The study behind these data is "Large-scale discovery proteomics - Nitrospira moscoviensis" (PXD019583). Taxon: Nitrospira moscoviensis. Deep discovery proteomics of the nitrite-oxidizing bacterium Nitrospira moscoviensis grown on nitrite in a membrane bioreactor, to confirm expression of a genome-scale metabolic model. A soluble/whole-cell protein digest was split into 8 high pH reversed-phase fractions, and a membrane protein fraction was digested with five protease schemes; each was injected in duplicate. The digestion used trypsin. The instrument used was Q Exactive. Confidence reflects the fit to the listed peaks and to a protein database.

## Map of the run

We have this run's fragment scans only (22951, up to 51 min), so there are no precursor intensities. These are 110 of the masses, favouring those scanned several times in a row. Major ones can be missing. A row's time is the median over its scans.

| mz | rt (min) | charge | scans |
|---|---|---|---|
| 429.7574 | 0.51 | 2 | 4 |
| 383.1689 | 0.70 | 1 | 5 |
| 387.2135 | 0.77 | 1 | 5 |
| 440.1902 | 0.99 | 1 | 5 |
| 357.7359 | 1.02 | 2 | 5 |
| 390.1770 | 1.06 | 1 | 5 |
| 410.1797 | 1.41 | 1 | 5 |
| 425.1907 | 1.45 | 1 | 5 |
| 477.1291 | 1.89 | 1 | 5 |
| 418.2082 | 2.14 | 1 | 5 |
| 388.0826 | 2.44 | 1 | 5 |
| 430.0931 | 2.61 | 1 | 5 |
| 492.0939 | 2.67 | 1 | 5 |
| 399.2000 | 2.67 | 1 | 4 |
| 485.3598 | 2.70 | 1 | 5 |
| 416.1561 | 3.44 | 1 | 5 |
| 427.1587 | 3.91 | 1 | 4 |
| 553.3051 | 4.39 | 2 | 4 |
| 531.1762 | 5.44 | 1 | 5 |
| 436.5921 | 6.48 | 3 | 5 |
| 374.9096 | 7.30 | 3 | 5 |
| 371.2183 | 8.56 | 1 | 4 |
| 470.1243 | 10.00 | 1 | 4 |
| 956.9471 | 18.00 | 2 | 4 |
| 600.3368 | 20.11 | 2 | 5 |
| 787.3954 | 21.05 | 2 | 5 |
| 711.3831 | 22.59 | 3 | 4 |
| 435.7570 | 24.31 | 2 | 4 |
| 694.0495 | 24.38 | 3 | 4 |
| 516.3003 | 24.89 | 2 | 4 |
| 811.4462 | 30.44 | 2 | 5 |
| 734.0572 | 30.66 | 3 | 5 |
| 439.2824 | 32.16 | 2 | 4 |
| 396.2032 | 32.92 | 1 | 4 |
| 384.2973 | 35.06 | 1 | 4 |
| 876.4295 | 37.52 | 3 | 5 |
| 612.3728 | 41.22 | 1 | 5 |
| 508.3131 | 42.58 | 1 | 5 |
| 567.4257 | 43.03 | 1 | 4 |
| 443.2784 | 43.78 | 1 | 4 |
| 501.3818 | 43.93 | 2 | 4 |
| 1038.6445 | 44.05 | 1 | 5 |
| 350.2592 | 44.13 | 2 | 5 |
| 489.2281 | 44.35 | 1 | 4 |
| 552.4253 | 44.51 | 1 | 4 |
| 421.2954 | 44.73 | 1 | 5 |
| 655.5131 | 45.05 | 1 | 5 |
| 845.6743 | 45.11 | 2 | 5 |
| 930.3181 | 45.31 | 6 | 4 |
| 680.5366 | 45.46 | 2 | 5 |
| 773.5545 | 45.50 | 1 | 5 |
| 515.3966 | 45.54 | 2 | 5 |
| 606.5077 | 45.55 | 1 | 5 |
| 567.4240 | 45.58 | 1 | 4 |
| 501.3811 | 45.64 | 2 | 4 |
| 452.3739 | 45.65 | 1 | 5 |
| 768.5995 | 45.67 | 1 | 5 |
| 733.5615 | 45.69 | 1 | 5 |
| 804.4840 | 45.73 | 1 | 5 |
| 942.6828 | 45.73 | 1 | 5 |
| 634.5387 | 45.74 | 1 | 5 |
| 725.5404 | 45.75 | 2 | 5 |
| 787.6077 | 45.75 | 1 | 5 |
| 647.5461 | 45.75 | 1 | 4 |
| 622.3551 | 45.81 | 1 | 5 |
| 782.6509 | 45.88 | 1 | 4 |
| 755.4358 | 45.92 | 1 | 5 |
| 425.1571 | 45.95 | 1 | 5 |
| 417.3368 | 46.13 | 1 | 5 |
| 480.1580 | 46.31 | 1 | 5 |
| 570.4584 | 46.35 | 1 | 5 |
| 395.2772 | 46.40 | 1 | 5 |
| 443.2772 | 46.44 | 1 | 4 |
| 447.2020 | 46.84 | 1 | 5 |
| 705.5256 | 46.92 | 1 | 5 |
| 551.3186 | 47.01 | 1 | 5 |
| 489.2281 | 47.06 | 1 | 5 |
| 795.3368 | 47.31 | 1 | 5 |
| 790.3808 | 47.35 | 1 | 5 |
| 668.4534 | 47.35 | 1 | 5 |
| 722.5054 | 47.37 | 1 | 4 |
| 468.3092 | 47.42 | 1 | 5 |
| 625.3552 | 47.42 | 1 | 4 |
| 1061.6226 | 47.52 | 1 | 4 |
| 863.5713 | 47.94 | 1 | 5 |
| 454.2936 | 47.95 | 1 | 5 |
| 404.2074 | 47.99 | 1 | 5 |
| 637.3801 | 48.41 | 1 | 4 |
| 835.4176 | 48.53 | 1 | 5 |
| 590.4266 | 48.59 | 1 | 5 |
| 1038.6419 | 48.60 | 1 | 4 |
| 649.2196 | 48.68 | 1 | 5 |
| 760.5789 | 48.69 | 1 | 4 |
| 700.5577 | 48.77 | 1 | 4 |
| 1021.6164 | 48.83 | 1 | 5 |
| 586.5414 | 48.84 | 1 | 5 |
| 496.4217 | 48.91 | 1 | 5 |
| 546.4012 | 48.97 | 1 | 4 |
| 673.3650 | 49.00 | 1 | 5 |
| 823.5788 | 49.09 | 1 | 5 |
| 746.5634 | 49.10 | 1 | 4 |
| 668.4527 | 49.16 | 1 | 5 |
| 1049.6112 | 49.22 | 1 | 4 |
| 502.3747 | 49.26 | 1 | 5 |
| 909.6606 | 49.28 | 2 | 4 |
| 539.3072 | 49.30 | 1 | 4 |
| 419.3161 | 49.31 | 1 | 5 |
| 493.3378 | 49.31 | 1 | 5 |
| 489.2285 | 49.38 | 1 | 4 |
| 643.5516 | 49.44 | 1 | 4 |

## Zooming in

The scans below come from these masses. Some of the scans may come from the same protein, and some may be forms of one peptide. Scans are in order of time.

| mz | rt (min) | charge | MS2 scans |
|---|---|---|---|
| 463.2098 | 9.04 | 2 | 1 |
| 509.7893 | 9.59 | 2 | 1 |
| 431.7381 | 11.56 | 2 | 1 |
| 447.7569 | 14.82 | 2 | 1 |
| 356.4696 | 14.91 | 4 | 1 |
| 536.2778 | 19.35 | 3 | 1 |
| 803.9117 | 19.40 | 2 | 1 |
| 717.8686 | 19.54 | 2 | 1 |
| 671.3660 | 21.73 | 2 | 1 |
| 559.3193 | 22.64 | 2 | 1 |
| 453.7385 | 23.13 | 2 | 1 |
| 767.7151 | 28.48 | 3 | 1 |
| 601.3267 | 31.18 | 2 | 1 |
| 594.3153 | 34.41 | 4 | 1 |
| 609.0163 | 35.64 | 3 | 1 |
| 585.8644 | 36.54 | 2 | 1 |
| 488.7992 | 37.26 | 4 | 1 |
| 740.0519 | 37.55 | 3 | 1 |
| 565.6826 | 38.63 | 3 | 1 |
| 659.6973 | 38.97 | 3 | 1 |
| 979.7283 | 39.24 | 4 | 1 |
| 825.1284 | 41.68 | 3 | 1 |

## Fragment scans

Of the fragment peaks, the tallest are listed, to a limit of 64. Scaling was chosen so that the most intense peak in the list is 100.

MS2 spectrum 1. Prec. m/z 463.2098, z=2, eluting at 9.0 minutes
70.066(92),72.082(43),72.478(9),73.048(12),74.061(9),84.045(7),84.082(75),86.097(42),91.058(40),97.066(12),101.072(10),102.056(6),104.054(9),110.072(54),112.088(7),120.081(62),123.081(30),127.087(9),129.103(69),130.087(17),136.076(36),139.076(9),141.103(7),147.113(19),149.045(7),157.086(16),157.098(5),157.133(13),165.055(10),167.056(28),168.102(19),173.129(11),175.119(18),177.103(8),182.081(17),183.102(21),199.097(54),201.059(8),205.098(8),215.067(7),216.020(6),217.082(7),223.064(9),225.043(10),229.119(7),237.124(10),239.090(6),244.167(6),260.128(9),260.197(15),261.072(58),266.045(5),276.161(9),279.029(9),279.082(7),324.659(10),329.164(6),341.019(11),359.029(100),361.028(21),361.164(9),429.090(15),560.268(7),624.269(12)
Fragment ions: y1 +K = 147.11; y6 = 624.27; y7++ +P = 361.16; b2 +FG = 205.10; y1-H2O = 129.10; y1-NH3 = 130.09; y6-CH4SO = 560.27; y7-CH4SO++ = 329.16; a2 = 177.10; P immonium = 70.07; K-NH3 immonium = 84.08; M immonium = 104.05; F immonium = 120.08
Top hit: FGPSGDM[Oxidation]AK
Reliability: fairly confident
Not ruled out: none

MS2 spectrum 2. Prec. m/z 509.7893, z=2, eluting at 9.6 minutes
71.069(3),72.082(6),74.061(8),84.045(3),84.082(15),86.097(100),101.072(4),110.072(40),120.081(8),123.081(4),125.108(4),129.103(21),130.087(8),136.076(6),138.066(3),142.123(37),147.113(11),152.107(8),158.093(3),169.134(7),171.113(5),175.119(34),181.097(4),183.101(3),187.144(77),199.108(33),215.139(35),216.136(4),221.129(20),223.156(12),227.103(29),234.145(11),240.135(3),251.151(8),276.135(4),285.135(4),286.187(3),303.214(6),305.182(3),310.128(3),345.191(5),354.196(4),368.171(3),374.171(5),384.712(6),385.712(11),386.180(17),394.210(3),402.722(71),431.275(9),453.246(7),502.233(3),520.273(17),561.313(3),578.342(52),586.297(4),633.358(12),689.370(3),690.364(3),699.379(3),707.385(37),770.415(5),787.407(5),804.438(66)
Fragment ions: y1 +R = 175.12; y2 +K = 303.21; y3 +Q = 431.28; y4 +F = 578.34; y5 +E = 707.39; y5++ = 354.20; y6 +P = 804.44; y6++ = 402.72; y7++ +T = 453.25; b2 +IT = 215.14; y1-NH3 = 158.09; y2-NH3 = 286.19; y4-NH3 = 561.31; y5-H2O = 689.37; y5-NH3 = 690.36; y5-H2O++ = 345.19; y6-NH3 = 787.41; y6-NH3++ = 394.21; a2 = 187.14; internal TP-CO = 171.11; internal TP-H2O = 181.10; internal TP = 199.11; internal PE = 227.10; internal FQ = 276.14; internal PEF = 374.17; internal PEFQ = 502.23; T immonium = 74.06; E-H2O immonium = 84.05; K-NH3 immonium = 84.08; L/I immonium = 86.10; Q immonium = 101.07; F immonium = 120.08
Top hit: ITPEFQKR
Reliability: confident
Not ruled out: none
Probably mixed in: TFHIGGTASK [z=2] - y1 = 147.11; y2 = 234.15; y3 = 305.18; y6 = 520.27; y7 = 633.36; y8 = 770.42

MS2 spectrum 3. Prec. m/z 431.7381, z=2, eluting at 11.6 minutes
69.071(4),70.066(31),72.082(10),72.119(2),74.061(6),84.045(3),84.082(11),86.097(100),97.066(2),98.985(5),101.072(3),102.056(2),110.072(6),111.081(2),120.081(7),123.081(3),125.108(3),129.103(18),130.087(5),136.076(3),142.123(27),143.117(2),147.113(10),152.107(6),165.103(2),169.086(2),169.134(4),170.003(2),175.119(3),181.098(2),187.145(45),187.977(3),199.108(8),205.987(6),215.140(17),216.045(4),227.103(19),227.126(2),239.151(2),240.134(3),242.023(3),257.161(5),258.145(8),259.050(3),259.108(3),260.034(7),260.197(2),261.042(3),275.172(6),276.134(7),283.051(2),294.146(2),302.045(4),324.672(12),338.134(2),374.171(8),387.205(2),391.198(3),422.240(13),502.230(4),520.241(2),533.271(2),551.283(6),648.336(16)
Relative to scan 2, the neutral mass is about 156.10 Da lighter. Shared peaks include scan 2's b2. Shifted by that mass: scan 2's y2 to 147.11 (y1 here), y3 to 275.17 (y2 here), y4 to 422.24 (y3 here), y5 to 551.28 (y4 here), y6 to 648.34 (y5 here).
Fragment ions: y1 +K = 147.11; y2 +Q = 275.17; y3 +F = 422.24; y4 +E = 551.28; y5 +P = 648.34; y5++ = 324.67; b2 +IT = 215.14; y1-H2O = 129.10; y1-NH3 = 130.09; y2-H2O = 257.16; y2-NH3 = 258.15; y4-H2O = 533.27; a2 = 187.15; internal TP-H2O = 181.10; internal TP = 199.11; internal PE = 227.10; internal FQ = 276.13; internal PEF = 374.17; internal PEFQ = 502.23; P immonium = 70.07; T immonium = 74.06; E-H2O immonium = 84.05; K-NH3 immonium = 84.08; L/I immonium = 86.10; Q immonium = 101.07; E immonium = 102.06; F immonium = 120.08
Top hit: ITPEFQK
Reliability: confident
Not ruled out: none

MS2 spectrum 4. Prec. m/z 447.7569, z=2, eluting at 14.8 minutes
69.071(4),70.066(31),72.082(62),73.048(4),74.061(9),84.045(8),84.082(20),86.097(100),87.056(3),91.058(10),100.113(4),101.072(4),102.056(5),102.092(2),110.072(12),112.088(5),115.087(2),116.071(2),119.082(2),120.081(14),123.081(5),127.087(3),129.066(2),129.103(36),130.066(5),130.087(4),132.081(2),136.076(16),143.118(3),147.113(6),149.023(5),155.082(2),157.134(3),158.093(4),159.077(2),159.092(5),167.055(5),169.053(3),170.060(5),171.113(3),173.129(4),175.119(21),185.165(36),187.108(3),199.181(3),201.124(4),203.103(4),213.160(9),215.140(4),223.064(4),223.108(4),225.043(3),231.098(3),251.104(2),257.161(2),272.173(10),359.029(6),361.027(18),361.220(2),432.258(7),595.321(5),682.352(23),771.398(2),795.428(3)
Fragment ions: y1 +R = 175.12; y3 +SV = 361.22; y4 +A = 432.26; y5 +Y = 595.32; y6 +S = 682.35; b2 +VL = 213.16; y1-NH3 = 158.09; y2-NH3 = 257.16; a2 = 185.17; internal AS = 159.08; internal LS-CO = 173.13; internal SV = 187.11; internal LS = 201.12; internal SY-CO = 223.11; internal SY = 251.10; V immonium = 72.08; L/I immonium = 86.10; R-NH3 immonium = 112.09; Y immonium = 136.08
Top hit: VLSYASVR
Reliability: confident
Not ruled out: none

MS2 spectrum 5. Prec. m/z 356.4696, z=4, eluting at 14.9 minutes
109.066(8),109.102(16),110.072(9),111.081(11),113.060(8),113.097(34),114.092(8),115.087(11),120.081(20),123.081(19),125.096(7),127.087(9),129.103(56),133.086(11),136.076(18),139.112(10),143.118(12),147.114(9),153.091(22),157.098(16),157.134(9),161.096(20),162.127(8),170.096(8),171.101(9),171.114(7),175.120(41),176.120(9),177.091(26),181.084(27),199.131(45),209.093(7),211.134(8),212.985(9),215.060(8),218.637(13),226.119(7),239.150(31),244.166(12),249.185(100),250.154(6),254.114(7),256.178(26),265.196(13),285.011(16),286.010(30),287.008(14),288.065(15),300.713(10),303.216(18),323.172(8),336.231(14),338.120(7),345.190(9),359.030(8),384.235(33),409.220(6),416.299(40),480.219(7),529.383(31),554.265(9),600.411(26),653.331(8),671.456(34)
Fragment ions: y1 +R = 175.12; y2 +K = 303.22; y3 +I = 416.30; y4 +I = 529.38; y4++ = 265.20; y5 +A = 600.41; y5++ = 300.71; y6 +A = 671.46; y6++ = 336.23; b2 +VR = 256.18; b3 +Q = 384.24; b6 +PDG = 653.33; b2-NH3 = 239.15
Top hit: VRQPDGVAAIIKR
Reliability: confident
Not ruled out: none

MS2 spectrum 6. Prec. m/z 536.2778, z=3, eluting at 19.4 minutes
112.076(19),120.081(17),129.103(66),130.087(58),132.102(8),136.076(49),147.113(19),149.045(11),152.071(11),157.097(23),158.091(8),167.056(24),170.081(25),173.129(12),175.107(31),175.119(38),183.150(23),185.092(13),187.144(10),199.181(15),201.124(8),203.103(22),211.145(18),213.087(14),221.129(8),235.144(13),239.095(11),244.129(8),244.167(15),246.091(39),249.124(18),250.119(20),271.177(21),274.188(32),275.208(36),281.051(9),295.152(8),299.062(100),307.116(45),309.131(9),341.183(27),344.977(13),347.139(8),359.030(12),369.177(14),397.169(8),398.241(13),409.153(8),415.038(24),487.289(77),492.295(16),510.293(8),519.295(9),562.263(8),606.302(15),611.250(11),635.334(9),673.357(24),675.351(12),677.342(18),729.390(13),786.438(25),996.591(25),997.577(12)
Fragment ions: y1 +K = 147.11; y2 +K = 275.21; y4 +PD = 487.29; y6 +AD = 673.36; y7 +I = 786.44; b2 +TT = 203.10; b5 +MNY = 611.25; y1-H2O = 129.10; y1-NH3 = 130.09; y4-H2O++ = 235.14; b2-H2O = 185.09; a2 = 175.11; internal PDK = 341.18; internal TMN = 347.14; internal MNY = 409.15; internal PIIAD = 510.29; Y immonium = 136.08
Top hit: TTMNYPIIADPDKK
Reliability: confident
Not ruled out: none

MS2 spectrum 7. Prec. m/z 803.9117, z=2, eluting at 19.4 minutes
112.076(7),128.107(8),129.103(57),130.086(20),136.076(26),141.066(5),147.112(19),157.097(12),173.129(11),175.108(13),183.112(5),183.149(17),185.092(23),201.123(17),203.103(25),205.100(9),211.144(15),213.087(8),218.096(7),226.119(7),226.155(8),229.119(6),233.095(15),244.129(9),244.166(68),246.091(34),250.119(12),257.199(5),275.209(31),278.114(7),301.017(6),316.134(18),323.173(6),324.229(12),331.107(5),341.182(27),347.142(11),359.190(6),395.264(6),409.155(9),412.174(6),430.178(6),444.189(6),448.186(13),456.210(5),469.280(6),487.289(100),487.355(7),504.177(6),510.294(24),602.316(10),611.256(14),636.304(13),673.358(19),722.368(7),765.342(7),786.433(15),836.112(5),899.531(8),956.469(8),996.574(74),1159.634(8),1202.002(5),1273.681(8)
The same neutral mass as scan 6, in a different charge state and at about the same time. Shared peaks include scan 6's b2, b5, y1, y2, y4, y6 and y7.
Fragment ions: y1 +K = 147.11; y2 +K = 275.21; y4 +PD = 487.29; y5 +D = 602.32; y6 +A = 673.36; y7 +I = 786.43; y8 +I = 899.53; y9 +P = 996.57; y10 +Y = 1159.63; y11 +N = 1273.68; b2 +TT = 203.10; b4 +MN = 448.19; b5 +Y = 611.26; y1-H2O = 129.10; y1-NH3 = 130.09; y2-H2O = 257.20; y4-H2O = 469.28; b2-H2O = 185.09; b3-H2O = 316.13; b4-H2O = 430.18; a2 = 175.11; internal PI-CO = 183.15; internal TM-CO = 205.10; internal PI = 211.14; internal DP = 213.09; internal MN-CO = 218.10; internal TM = 233.10; internal DK = 244.13; internal MN = 246.09; internal NY-CO = 250.12; internal NY = 278.11; internal PII = 324.23; internal PDK = 341.18; internal TMN = 347.14; internal PIIA = 395.26; internal MNY = 409.16; internal DPDK = 456.21; internal PIIAD = 510.29; Y immonium = 136.08
Top hit: TTMNYPIIADPDKK
Reliability: confident
Not ruled out: none

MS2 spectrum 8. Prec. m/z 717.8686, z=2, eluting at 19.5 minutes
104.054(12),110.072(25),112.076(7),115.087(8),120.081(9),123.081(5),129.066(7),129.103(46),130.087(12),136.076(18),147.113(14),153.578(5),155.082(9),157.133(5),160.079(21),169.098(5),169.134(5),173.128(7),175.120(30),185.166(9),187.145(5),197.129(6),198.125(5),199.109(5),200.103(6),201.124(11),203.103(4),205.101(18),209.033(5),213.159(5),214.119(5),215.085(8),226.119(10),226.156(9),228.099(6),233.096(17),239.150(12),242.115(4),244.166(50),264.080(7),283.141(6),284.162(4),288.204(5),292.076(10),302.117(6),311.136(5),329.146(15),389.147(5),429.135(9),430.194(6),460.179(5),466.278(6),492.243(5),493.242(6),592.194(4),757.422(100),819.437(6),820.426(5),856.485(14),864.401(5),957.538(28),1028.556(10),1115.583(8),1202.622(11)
Fragment ions: y1 +R = 175.12; y7 = 757.42; y8 +V = 856.49; y9 +T = 957.54; y10 +A = 1028.56; y12 +SS = 1202.62; b2 +MT = 233.10; b2-H2O = 215.09; b3-H2O = 302.12; b4-H2O = 389.15; b5-H2O = 460.18; a2 = 205.10; internal PVS = 284.16; M immonium = 104.05
Top hit: MTSSATVPVSLGER
Reliability: fairly confident
Not ruled out: none

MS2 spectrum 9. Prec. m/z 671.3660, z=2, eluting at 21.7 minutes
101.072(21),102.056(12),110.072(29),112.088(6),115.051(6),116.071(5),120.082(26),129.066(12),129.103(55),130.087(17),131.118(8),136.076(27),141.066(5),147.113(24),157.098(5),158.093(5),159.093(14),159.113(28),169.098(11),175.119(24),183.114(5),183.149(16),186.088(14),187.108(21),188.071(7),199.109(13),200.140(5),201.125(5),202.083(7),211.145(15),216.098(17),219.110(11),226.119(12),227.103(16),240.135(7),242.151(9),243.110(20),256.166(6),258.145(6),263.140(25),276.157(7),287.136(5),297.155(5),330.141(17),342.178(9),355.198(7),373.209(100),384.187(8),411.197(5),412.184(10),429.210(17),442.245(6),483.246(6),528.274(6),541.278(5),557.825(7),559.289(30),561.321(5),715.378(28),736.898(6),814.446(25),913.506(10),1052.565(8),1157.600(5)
Fragment ions: y1 +K = 147.11; y2 +E = 276.16; y3 +P = 373.21; y4 +W = 559.29; y6 +GV = 715.38; y7 +V = 814.45; b2 +VS = 187.11; b5 +GGQ = 429.21; b6 +V = 528.27; y1-H2O = 129.10; y1-NH3 = 130.09; y2-H2O = 258.15; y3-H2O = 355.20; y4-H2O = 541.28; b2-H2O = 169.10; b3-H2O = 226.12; b5-H2O = 411.20; b5-NH3 = 412.18; a2 = 159.11; internal GG = 115.05; internal VG = 157.10; internal GQ-CO = 158.09; internal GQ = 186.09; internal PE-CO = 199.11; internal SGG = 202.08; internal PE = 227.10; internal GGQ = 243.11; internal VVG = 256.17; internal SGGQ = 330.14; internal GGQV = 342.18; internal VGVW = 442.25; Q immonium = 101.07; E immonium = 102.06; W immonium = 159.09
Top hit: VSGGQVVGVWPEK
Reliability: confident
Not ruled out: none

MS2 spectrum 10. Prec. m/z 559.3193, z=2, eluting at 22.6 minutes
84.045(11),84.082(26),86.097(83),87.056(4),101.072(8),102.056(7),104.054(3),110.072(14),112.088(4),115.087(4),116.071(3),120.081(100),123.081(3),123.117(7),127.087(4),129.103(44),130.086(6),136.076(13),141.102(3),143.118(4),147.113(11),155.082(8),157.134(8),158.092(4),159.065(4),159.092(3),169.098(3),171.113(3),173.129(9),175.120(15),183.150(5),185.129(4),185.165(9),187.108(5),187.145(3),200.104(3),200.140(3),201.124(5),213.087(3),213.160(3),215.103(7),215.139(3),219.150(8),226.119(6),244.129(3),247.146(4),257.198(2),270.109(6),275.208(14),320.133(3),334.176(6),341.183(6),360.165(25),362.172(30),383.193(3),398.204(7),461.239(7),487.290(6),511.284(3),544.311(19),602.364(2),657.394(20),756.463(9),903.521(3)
Fragment ions: y1 +K = 147.11; y2 +K = 275.21; y4 +PD = 487.29; y5 +G = 544.31; y6 +I = 657.39; y7 +V = 756.46; b2 +[Formyl]-SV = 215.10; b3 +F = 362.17; b4 +V = 461.24; y1-H2O = 129.10; y1-NH3 = 130.09; y2-H2O = 257.20; a2 = 187.11; a3 = 334.18; internal GP-CO = 127.09; internal IG-CO = 143.12; internal GP = 155.08; internal IG = 171.11; internal VI-CO = 185.17; internal PD = 213.09; internal VI = 213.16; internal VF-CO = 219.15; internal DK = 244.13; internal VF = 247.15; internal GPD = 270.11; internal PDK = 341.18; internal IGPD = 383.19; internal GPDK = 398.20; K-NH3 immonium = 84.08; L/I immonium = 86.10; F immonium = 120.08
Top hit: [Formyl]-SVFVIGPDKK
Reliability: fairly confident
Not ruled out: none

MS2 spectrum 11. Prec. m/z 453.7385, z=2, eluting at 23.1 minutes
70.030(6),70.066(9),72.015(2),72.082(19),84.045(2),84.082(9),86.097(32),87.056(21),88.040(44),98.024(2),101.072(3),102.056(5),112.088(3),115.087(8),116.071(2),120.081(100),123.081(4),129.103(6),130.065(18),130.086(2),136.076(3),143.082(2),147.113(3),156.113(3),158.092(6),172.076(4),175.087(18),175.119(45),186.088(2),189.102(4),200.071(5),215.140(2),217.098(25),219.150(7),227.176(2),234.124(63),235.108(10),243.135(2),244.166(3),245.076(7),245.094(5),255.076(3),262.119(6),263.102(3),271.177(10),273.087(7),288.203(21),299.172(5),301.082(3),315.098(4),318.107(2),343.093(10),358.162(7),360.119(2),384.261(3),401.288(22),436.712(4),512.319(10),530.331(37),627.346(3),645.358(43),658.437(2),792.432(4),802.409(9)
Fragment ions: y1 +R = 175.12; y2 +L = 288.20; y3 +L = 401.29; y4 +E = 530.33; y5 +D = 645.36; y6 +F = 792.43; b2 +NF = 262.12; y1-NH3 = 158.09; y2-NH3 = 271.18; y3-NH3 = 384.26; y4-H2O = 512.32; y5-H2O = 627.35; b2-NH3 = 245.09; b3-NH3 = 360.12; a1 = 87.06; a2 = 234.12; internal EL-CO = 215.14; internal LL = 227.18; internal FD-CO = 235.11; internal EL = 243.14; internal DE = 245.08; internal FD = 263.10; internal DEL = 358.16; E-H2O immonium = 84.05; L/I immonium = 86.10; D immonium = 88.04; E immonium = 102.06; R-NH3 immonium = 112.09; F immonium = 120.08
Top hit: NFDELLR
Reliability: confident
Not ruled out: none

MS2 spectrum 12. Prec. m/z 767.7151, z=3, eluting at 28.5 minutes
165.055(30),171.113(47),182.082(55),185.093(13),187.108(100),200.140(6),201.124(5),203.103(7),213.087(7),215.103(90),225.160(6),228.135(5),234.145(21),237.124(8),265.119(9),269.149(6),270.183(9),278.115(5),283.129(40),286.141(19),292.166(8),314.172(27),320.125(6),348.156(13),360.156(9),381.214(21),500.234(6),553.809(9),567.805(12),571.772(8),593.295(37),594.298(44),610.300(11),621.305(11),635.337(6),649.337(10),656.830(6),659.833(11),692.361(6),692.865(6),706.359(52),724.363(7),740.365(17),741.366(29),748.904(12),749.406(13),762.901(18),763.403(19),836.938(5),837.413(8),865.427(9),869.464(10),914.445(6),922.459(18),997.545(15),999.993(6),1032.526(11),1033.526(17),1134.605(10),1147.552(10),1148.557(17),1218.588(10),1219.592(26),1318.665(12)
Fragment ions: none
Top hit: unassigned

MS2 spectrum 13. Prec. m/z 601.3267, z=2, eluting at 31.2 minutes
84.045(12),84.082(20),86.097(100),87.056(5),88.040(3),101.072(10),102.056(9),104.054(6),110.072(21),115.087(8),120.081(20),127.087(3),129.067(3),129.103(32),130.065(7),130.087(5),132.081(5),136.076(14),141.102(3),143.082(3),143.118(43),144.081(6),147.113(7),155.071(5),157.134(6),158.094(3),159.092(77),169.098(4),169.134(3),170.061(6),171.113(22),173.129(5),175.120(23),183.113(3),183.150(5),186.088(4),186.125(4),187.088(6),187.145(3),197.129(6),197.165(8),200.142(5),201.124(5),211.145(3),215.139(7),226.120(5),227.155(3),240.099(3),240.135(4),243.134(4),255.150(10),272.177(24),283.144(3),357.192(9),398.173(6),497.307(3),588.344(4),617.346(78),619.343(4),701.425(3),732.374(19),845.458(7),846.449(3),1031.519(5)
Fragment ions: y1 +R = 175.12; y5 = 617.35; y6 +D = 732.37; y7 +I = 845.46; b2 +AV = 171.11; b3 +W = 357.19; y1-NH3 = 158.09; a2 = 143.12; internal TL-CO = 187.15; internal TL-H2O = 197.13; internal TL = 215.14; L/I immonium = 86.10; D immonium = 88.04; M immonium = 104.05; W immonium = 159.09
Top hit: AVWIDPMTLR
Reliability: confident
Not ruled out: none

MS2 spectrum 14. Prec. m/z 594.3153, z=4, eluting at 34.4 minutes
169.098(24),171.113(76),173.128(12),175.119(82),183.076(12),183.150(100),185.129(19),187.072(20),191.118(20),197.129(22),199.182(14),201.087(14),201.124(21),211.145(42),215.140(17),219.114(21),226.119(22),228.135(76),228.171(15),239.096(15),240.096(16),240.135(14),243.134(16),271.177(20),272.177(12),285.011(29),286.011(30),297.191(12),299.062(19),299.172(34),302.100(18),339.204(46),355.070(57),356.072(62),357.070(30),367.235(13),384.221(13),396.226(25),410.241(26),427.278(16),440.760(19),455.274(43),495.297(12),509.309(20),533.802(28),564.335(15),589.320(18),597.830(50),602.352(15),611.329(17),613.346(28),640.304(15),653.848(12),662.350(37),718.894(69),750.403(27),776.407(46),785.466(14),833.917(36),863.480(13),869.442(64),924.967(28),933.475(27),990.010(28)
Fragment ions: y1 +R = 175.12; y6++ = 384.22; y7++ +I = 440.76; y8++ +W = 533.80; y9++ +Q = 597.83; y10++ +E = 662.35; y11++ +L = 718.89; y12++ +D = 776.41; y13++ +D = 833.92; y14++ +A = 869.44; y15++ +Q = 933.48; y16++ +L = 990.01; b2 +AV = 171.11; b3 +G = 228.14; b4 +A = 299.17; b5 +P = 396.23; b6 +L = 509.31; y4-NH3 = 564.34; y6-NH3 = 750.40; y7-NH3 = 863.48; y9-NH3++ = 589.32; a4 = 271.18; internal AP = 169.10; internal PL-CO = 183.15; internal AD = 187.07; internal PL = 211.15; internal LE-CO = 215.14; internal GAP = 226.12; internal LE = 243.13; internal ADD = 302.10; internal PLQ = 339.20; internal APLQ = 410.24
Top hit: AVGAPLQADDLEQWIGELHRR
Reliability: confident
Not ruled out: none

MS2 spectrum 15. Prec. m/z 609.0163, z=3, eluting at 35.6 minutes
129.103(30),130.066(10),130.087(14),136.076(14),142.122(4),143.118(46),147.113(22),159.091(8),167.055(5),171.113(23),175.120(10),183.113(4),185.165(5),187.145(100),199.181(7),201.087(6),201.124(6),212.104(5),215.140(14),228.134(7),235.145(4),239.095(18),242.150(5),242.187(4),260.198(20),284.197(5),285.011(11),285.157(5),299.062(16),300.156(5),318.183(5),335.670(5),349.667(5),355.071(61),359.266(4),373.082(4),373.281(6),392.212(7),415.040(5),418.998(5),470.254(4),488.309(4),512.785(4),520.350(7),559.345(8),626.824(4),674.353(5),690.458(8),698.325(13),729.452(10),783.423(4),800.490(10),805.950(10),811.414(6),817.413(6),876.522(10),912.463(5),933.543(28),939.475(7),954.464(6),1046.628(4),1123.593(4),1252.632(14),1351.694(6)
Fragment ions: y1 +K = 147.11; y2 +I = 260.20; y3 +V = 359.27; y4 +E = 488.31; y5 +A = 559.35; y7 +GL = 729.45; y8 +A = 800.49; y14++ = 805.95; b2 +TL = 215.14; b7 = 912.46; b14++ = 783.42; y1-H2O = 129.10; y1-NH3 = 130.09; y2-H2O = 242.19; a2 = 187.15; a3 = 284.20; internal IAG = 242.15; internal AEV = 300.16; internal PEREW = 698.33; internal PEREWI = 811.41; W immonium = 159.09
Top hit: TLPEREWIAGLAEVIK
Reliability: confident
Not ruled out: none

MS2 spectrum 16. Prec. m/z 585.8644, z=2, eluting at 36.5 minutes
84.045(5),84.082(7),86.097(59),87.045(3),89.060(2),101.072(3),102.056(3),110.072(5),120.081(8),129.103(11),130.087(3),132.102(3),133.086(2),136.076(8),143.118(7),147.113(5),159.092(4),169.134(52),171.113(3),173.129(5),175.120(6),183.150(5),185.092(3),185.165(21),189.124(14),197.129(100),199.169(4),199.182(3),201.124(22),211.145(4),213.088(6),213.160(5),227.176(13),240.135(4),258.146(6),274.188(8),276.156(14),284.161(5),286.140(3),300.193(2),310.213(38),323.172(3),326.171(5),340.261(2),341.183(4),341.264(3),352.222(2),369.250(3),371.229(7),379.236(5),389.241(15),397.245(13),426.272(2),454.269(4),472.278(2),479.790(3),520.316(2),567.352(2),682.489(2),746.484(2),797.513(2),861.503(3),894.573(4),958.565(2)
Fragment ions: y1 +K = 147.11; y4 +M[Oxidation]LL = 520.32; y6 +LI = 746.48; y8 +PD = 958.57; y8++ = 479.79; b2 +VI = 213.16; b3 +P = 310.21; y1-H2O = 129.10; y1-NH3 = 130.09; y6-CH4SO = 682.49; y7-CH4SO = 797.51; y8-CH4SO = 894.57; a2 = 185.17; internal IPD = 326.17; K-NH3 immonium = 84.08; L/I immonium = 86.10
Top hit: VIPDLIM[Oxidation]LLK
Reliability: confident
Not ruled out: none

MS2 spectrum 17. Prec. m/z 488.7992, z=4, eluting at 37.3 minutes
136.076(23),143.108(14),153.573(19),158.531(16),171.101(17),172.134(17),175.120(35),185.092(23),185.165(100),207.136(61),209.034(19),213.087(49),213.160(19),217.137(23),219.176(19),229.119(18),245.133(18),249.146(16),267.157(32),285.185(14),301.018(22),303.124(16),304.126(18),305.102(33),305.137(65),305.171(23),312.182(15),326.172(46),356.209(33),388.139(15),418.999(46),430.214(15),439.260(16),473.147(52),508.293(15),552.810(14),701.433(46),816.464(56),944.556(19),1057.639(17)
Fragment ions: y6 = 701.43; y7 +D = 816.46; y8 +K = 944.56; y9 +L = 1057.64; b2 +VI = 213.16; a2 = 185.17; internal IPD = 326.17; internal IPDL = 439.26
Top hit: VIPDLIMLLKDGVLREK
Reliability: fairly confident
Not ruled out: none

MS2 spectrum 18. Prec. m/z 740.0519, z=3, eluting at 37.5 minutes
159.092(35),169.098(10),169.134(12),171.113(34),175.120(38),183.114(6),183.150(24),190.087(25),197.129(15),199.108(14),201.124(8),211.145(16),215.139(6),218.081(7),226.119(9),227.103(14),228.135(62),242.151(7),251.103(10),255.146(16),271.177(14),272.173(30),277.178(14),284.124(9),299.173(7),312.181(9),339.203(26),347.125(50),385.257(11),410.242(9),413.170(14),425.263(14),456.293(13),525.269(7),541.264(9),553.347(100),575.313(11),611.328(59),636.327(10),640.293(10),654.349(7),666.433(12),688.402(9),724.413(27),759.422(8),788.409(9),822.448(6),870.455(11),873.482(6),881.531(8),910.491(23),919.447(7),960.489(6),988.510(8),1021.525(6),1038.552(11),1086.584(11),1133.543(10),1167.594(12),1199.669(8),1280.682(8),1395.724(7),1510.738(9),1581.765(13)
Against scan 14, the neutral mass is about 156.10 Da lighter. Shared peaks include scan 14's b2, b3, b4 and y1.
Fragment ions: y1 +R = 175.12; y2 +H = 312.18; y3 +L = 425.26; y5 +GE = 611.33; y6 +I = 724.41; y7 +W = 910.49; y8 +Q = 1038.55; y9 +E = 1167.59; y10 +L = 1280.68; y12 +DD = 1510.74; y13 +A = 1581.77; y16++ +PLQ = 960.49; b2 +AV = 171.11; b3 +G = 228.14; b4 +A = 299.17; y8-NH3 = 1021.53; a4 = 271.18; internal GAP = 226.12; internal PLQ = 339.20; internal APLQ = 410.24; internal PLQAD = 525.27; internal PLQADD = 640.29; W immonium = 159.09
Top hit: AVGAPLQADDLEQWIGELHR
Reliability: confident
Not ruled out: none

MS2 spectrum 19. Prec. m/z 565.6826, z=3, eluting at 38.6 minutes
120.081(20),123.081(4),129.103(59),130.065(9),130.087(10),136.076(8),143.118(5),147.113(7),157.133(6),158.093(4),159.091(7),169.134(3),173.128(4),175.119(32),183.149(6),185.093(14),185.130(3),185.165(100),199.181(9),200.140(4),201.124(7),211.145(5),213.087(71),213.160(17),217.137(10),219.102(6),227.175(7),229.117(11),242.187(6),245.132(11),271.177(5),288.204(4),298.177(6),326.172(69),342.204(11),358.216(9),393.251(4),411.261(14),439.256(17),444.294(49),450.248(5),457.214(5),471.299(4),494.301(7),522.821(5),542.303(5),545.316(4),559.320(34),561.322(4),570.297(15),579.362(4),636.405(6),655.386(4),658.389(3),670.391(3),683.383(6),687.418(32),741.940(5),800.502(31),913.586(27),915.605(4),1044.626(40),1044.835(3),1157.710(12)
Relative to scan 17, this peptide measures about 257.14 Da lighter. The peaks in common include scan 17's b2. Moved by the same mass: scan 17's y6 to 444.29 (y4 here), y7 to 559.32 (y5 here), y8 to 687.42 (y6 here), y9 to 800.50 (y7 here).
Fragment ions: y1 +R = 175.12; y2 +L = 288.20; y4 +GV = 444.29; y5 +D = 559.32; y6 +K = 687.42; y7 +L = 800.50; y8 +L = 913.59; y9 +M = 1044.63; y9++ = 522.82; y10 +I = 1157.71; y10++ = 579.36; y13++ +PDL = 741.94; b2 +VI = 213.16; y1-NH3 = 158.09; y2-NH3 = 271.18; y6-NH3 = 670.39; a2 = 185.17; internal IP-CO = 183.15; internal PD-CO = 185.09; internal LI-CO = 199.18; internal DL-CO = 201.12; internal IP = 211.15; internal PD = 213.09; internal IM-CO = 217.14; internal LI = 227.18; internal DL = 229.12; internal LK = 242.19; internal IM = 245.13; internal IPD = 326.17; internal DLI = 342.20; internal LIM = 358.22; internal IPDL = 439.26; internal LIML = 471.30; internal PDLIM = 570.30; internal PDLIML = 683.38
Top hit: VIPDLIMLLKDGVLR
Reliability: confident
Not ruled out: none

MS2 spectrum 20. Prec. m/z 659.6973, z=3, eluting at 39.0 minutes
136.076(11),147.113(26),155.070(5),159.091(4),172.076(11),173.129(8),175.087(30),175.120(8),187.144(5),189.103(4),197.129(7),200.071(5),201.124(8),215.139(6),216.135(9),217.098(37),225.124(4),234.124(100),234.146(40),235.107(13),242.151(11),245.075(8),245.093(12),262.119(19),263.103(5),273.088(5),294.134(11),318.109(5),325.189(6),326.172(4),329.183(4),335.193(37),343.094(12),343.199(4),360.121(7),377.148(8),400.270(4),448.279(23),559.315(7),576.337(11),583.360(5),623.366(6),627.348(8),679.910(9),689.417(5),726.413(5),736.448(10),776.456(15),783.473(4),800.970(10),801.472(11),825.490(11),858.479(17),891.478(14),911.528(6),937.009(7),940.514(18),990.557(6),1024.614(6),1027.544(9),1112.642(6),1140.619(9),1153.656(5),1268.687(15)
Fragment ions: y1 +K = 147.11; y2 +S = 234.15; y3 +T = 335.19; y4 +L = 448.28; y5 +Q = 576.34; y6 +L = 689.42; y7 +S = 776.46; y8 +D = 891.48; y9 +V = 990.56; y11++ +RV = 623.37; y12++ +L = 679.91; y13++ +L = 736.45; y14++ +E = 800.97; y15++ +D = 858.48; b2 +NF = 262.12; b3 +D = 377.15; y2-H2O = 216.14; y5-NH3 = 559.32; b2-NH3 = 245.09; b3-NH3 = 360.12; a2 = 234.12; internal SL-CO = 173.13; internal LT-CO = 187.14; internal LT-H2O = 197.13; internal SL = 201.12; internal LT = 215.14; internal FD-CO = 235.11; internal LQ = 242.15; internal DE = 245.08; internal FD = 263.10; internal QLT-H2O = 325.19; internal SLQ = 329.18; internal QLT = 343.20; y14++ iso1 = 801.47
Top hit: NFDELLRVVDSLQLTSK
Reliability: confident
Not ruled out: none

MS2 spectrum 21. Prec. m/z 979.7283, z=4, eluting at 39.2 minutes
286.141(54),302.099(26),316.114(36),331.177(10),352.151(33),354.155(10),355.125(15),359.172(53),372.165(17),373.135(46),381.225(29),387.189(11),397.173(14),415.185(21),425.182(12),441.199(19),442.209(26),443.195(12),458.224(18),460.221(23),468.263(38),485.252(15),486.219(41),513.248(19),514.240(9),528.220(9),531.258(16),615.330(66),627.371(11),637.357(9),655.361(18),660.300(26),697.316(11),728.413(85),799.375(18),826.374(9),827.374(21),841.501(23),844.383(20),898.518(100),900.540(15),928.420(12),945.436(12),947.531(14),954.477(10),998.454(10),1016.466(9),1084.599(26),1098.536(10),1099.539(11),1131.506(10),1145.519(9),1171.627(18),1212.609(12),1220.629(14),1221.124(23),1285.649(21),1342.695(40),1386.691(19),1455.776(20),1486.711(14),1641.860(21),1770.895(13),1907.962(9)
Fragment ions: y3 +HPK = 381.23; y4 +S = 468.26; y5 +F = 615.33; y6 +L = 728.41; y7 +I = 841.50; y8 +G = 898.52; y9 +W = 1084.60; y10 +S = 1171.63; y12 +GN = 1342.70; y13 +L = 1455.78; y14 +W = 1641.86; y15 +E = 1770.90; y16 +H = 1907.96; y16++ = 954.48; y21++ = 1220.63; b3 +LGD = 286.14; b4 +E = 415.19; b5 +A = 486.22; b7 +PN = 697.32; b8 +F = 844.38; b9 +T = 945.44; b10 +A = 1016.47; b11 +E = 1145.52; b4-H2O = 397.17; b8-H2O = 826.37; b9-NH3 = 928.42; b10-H2O = 998.45; a4 = 387.19; a5 = 458.22; internal GDE = 302.10; internal DEA = 316.11; internal FSH-H2O = 354.16; internal PNF = 359.17; internal FSH = 372.17; internal GDEA = 373.14; internal PNFT = 460.22; internal LFSH = 485.25; internal NFHE = 528.22; internal PNFTA = 531.26; internal PNFTAE = 660.30; y21++ iso1 = 1221.12
Top hit: LGDEAPNFTAETTEGTINFHEWLGNSWGILFSHPK
Reliability: confident
Not ruled out: none

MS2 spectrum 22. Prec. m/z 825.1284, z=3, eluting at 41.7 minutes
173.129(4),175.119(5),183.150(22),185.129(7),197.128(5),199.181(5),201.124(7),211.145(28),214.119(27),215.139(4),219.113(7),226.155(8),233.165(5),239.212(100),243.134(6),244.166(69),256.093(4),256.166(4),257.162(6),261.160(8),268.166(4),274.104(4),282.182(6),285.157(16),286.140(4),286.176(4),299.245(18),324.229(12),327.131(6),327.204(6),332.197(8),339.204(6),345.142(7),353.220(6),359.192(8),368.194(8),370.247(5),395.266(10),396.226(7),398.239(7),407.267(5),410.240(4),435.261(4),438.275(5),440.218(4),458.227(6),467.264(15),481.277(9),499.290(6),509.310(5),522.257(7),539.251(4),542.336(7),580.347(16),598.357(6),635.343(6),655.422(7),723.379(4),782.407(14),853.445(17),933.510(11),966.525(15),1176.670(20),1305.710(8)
Fragment ions: y2 +PK = 244.17; y3 +D = 359.19; y4 +Y = 522.26; y5 +L = 635.34; y6 +F = 782.41; y7 +A = 853.45; y8 +I = 966.53; y10 +PL = 1176.67; y11 +E = 1305.71; b3 +AAA = 214.12; b4 +A = 285.16; b5 +L = 398.24; b6 +T = 499.29; b7 +V = 598.36; y2-H2O = 226.16; b6-H2O = 481.28; b7-H2O = 580.35; a4 = 257.16; a5 = 370.25; internal GDT-H2O = 256.09; internal AAL = 256.17; internal ALT-H2O = 268.17; internal GDT = 274.10; internal IGD = 286.14; internal ALT = 286.18; internal PLI = 324.23; internal AAAL = 327.20; internal IAF = 332.20; internal GDTA = 345.14; internal PLIA = 395.27; internal FLYD = 539.25; internal PLIAF = 542.34; internal PLIAFL = 655.42
Top hit: AAAALTVIGDTAIEPLIAFLYDPK
Reliability: confident
Not ruled out: none

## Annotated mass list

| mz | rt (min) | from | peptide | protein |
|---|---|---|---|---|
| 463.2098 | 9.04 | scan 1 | FGPSGDM[Oxidation]AK | HEAT repeat domain-containing protein (A0A0K2GJ22) |
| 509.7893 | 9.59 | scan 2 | ITPEFQKR | bcp3 |
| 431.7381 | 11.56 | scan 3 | ITPEFQK | bcp3 |
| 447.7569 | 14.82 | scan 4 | VLSYASVR | HEAT repeat domain-containing protein (A0A0K2GJ22) |
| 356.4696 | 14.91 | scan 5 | VRQPDGVAAIIKR | aroB |
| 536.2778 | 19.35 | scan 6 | TTMNYPIIADPDKK | bcp3 |
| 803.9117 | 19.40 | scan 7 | TTMNYPIIADPDKK | bcp3 |
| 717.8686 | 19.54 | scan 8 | MTSSATVPVSLGER | aroB |
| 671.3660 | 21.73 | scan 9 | VSGGQVVGVWPEK | aroB |
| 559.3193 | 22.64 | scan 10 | [Formyl]-SVFVIGPDKK | bcp3 |
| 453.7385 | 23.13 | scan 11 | NFDELLR | bcp3 |
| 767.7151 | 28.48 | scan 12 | not assigned | - |
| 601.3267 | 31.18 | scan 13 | AVWIDPMTLR | aroB |
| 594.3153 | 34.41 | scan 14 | AVGAPLQADDLEQWIGELHRR | epsC |
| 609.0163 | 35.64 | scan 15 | TLPEREWIAGLAEVIK | aroB |
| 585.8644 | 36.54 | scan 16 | VIPDLIM[Oxidation]LLK | HEAT repeat domain-containing protein (A0A0K2GJ22) |
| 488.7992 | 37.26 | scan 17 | VIPDLIMLLKDGVLREK | HEAT repeat domain-containing protein (A0A0K2GJ22) |
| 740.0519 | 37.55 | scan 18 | AVGAPLQADDLEQWIGELHR | epsC |
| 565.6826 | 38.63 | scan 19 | VIPDLIMLLKDGVLR | HEAT repeat domain-containing protein (A0A0K2GJ22) |
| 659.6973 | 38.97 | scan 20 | NFDELLRVVDSLQLTSK | bcp3 |
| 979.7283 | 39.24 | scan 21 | LGDEAPNFTAETTEGTINFHEWLGNSWGILFSHPK | bcp3 |
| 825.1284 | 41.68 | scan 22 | AAAALTVIGDTAIEPLIAFLYDPK | HEAT repeat domain-containing protein (A0A0K2GJ22) |

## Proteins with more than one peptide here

- Scans 1, 4, 16, 17, 19 and 22: 6 peptides of HEAT repeat domain-containing protein (NITMOv2_4500, A0A0K2GJ22). These scans cover residues 337-377, 388-395 and 444-452 of its 454 residues.
- Scans 2, 3, 6, 7, 10, 11, 20 and 21: 7 peptides of Peroxiredoxin (bcp3, A0A0K2GCR5). These scans cover residues 5-39, 55-62, 90-103, 123-132 and 146-162 of its 211 residues.
- Scans 5, 8, 9, 13 and 15: 5 peptides of 3-dehydroquinate synthase (aroB, A0A0K2G9M9). These scans cover residues 1-14, 166-191, 213-225 and 328-340 of its 376 residues.
- Scans 14 and 18: 2 peptides of Putative polysaccharide biosynthesis protein EpsC (epsC, A0A0K2GFY8). These scans cover residues 584-604 of its 633 residues.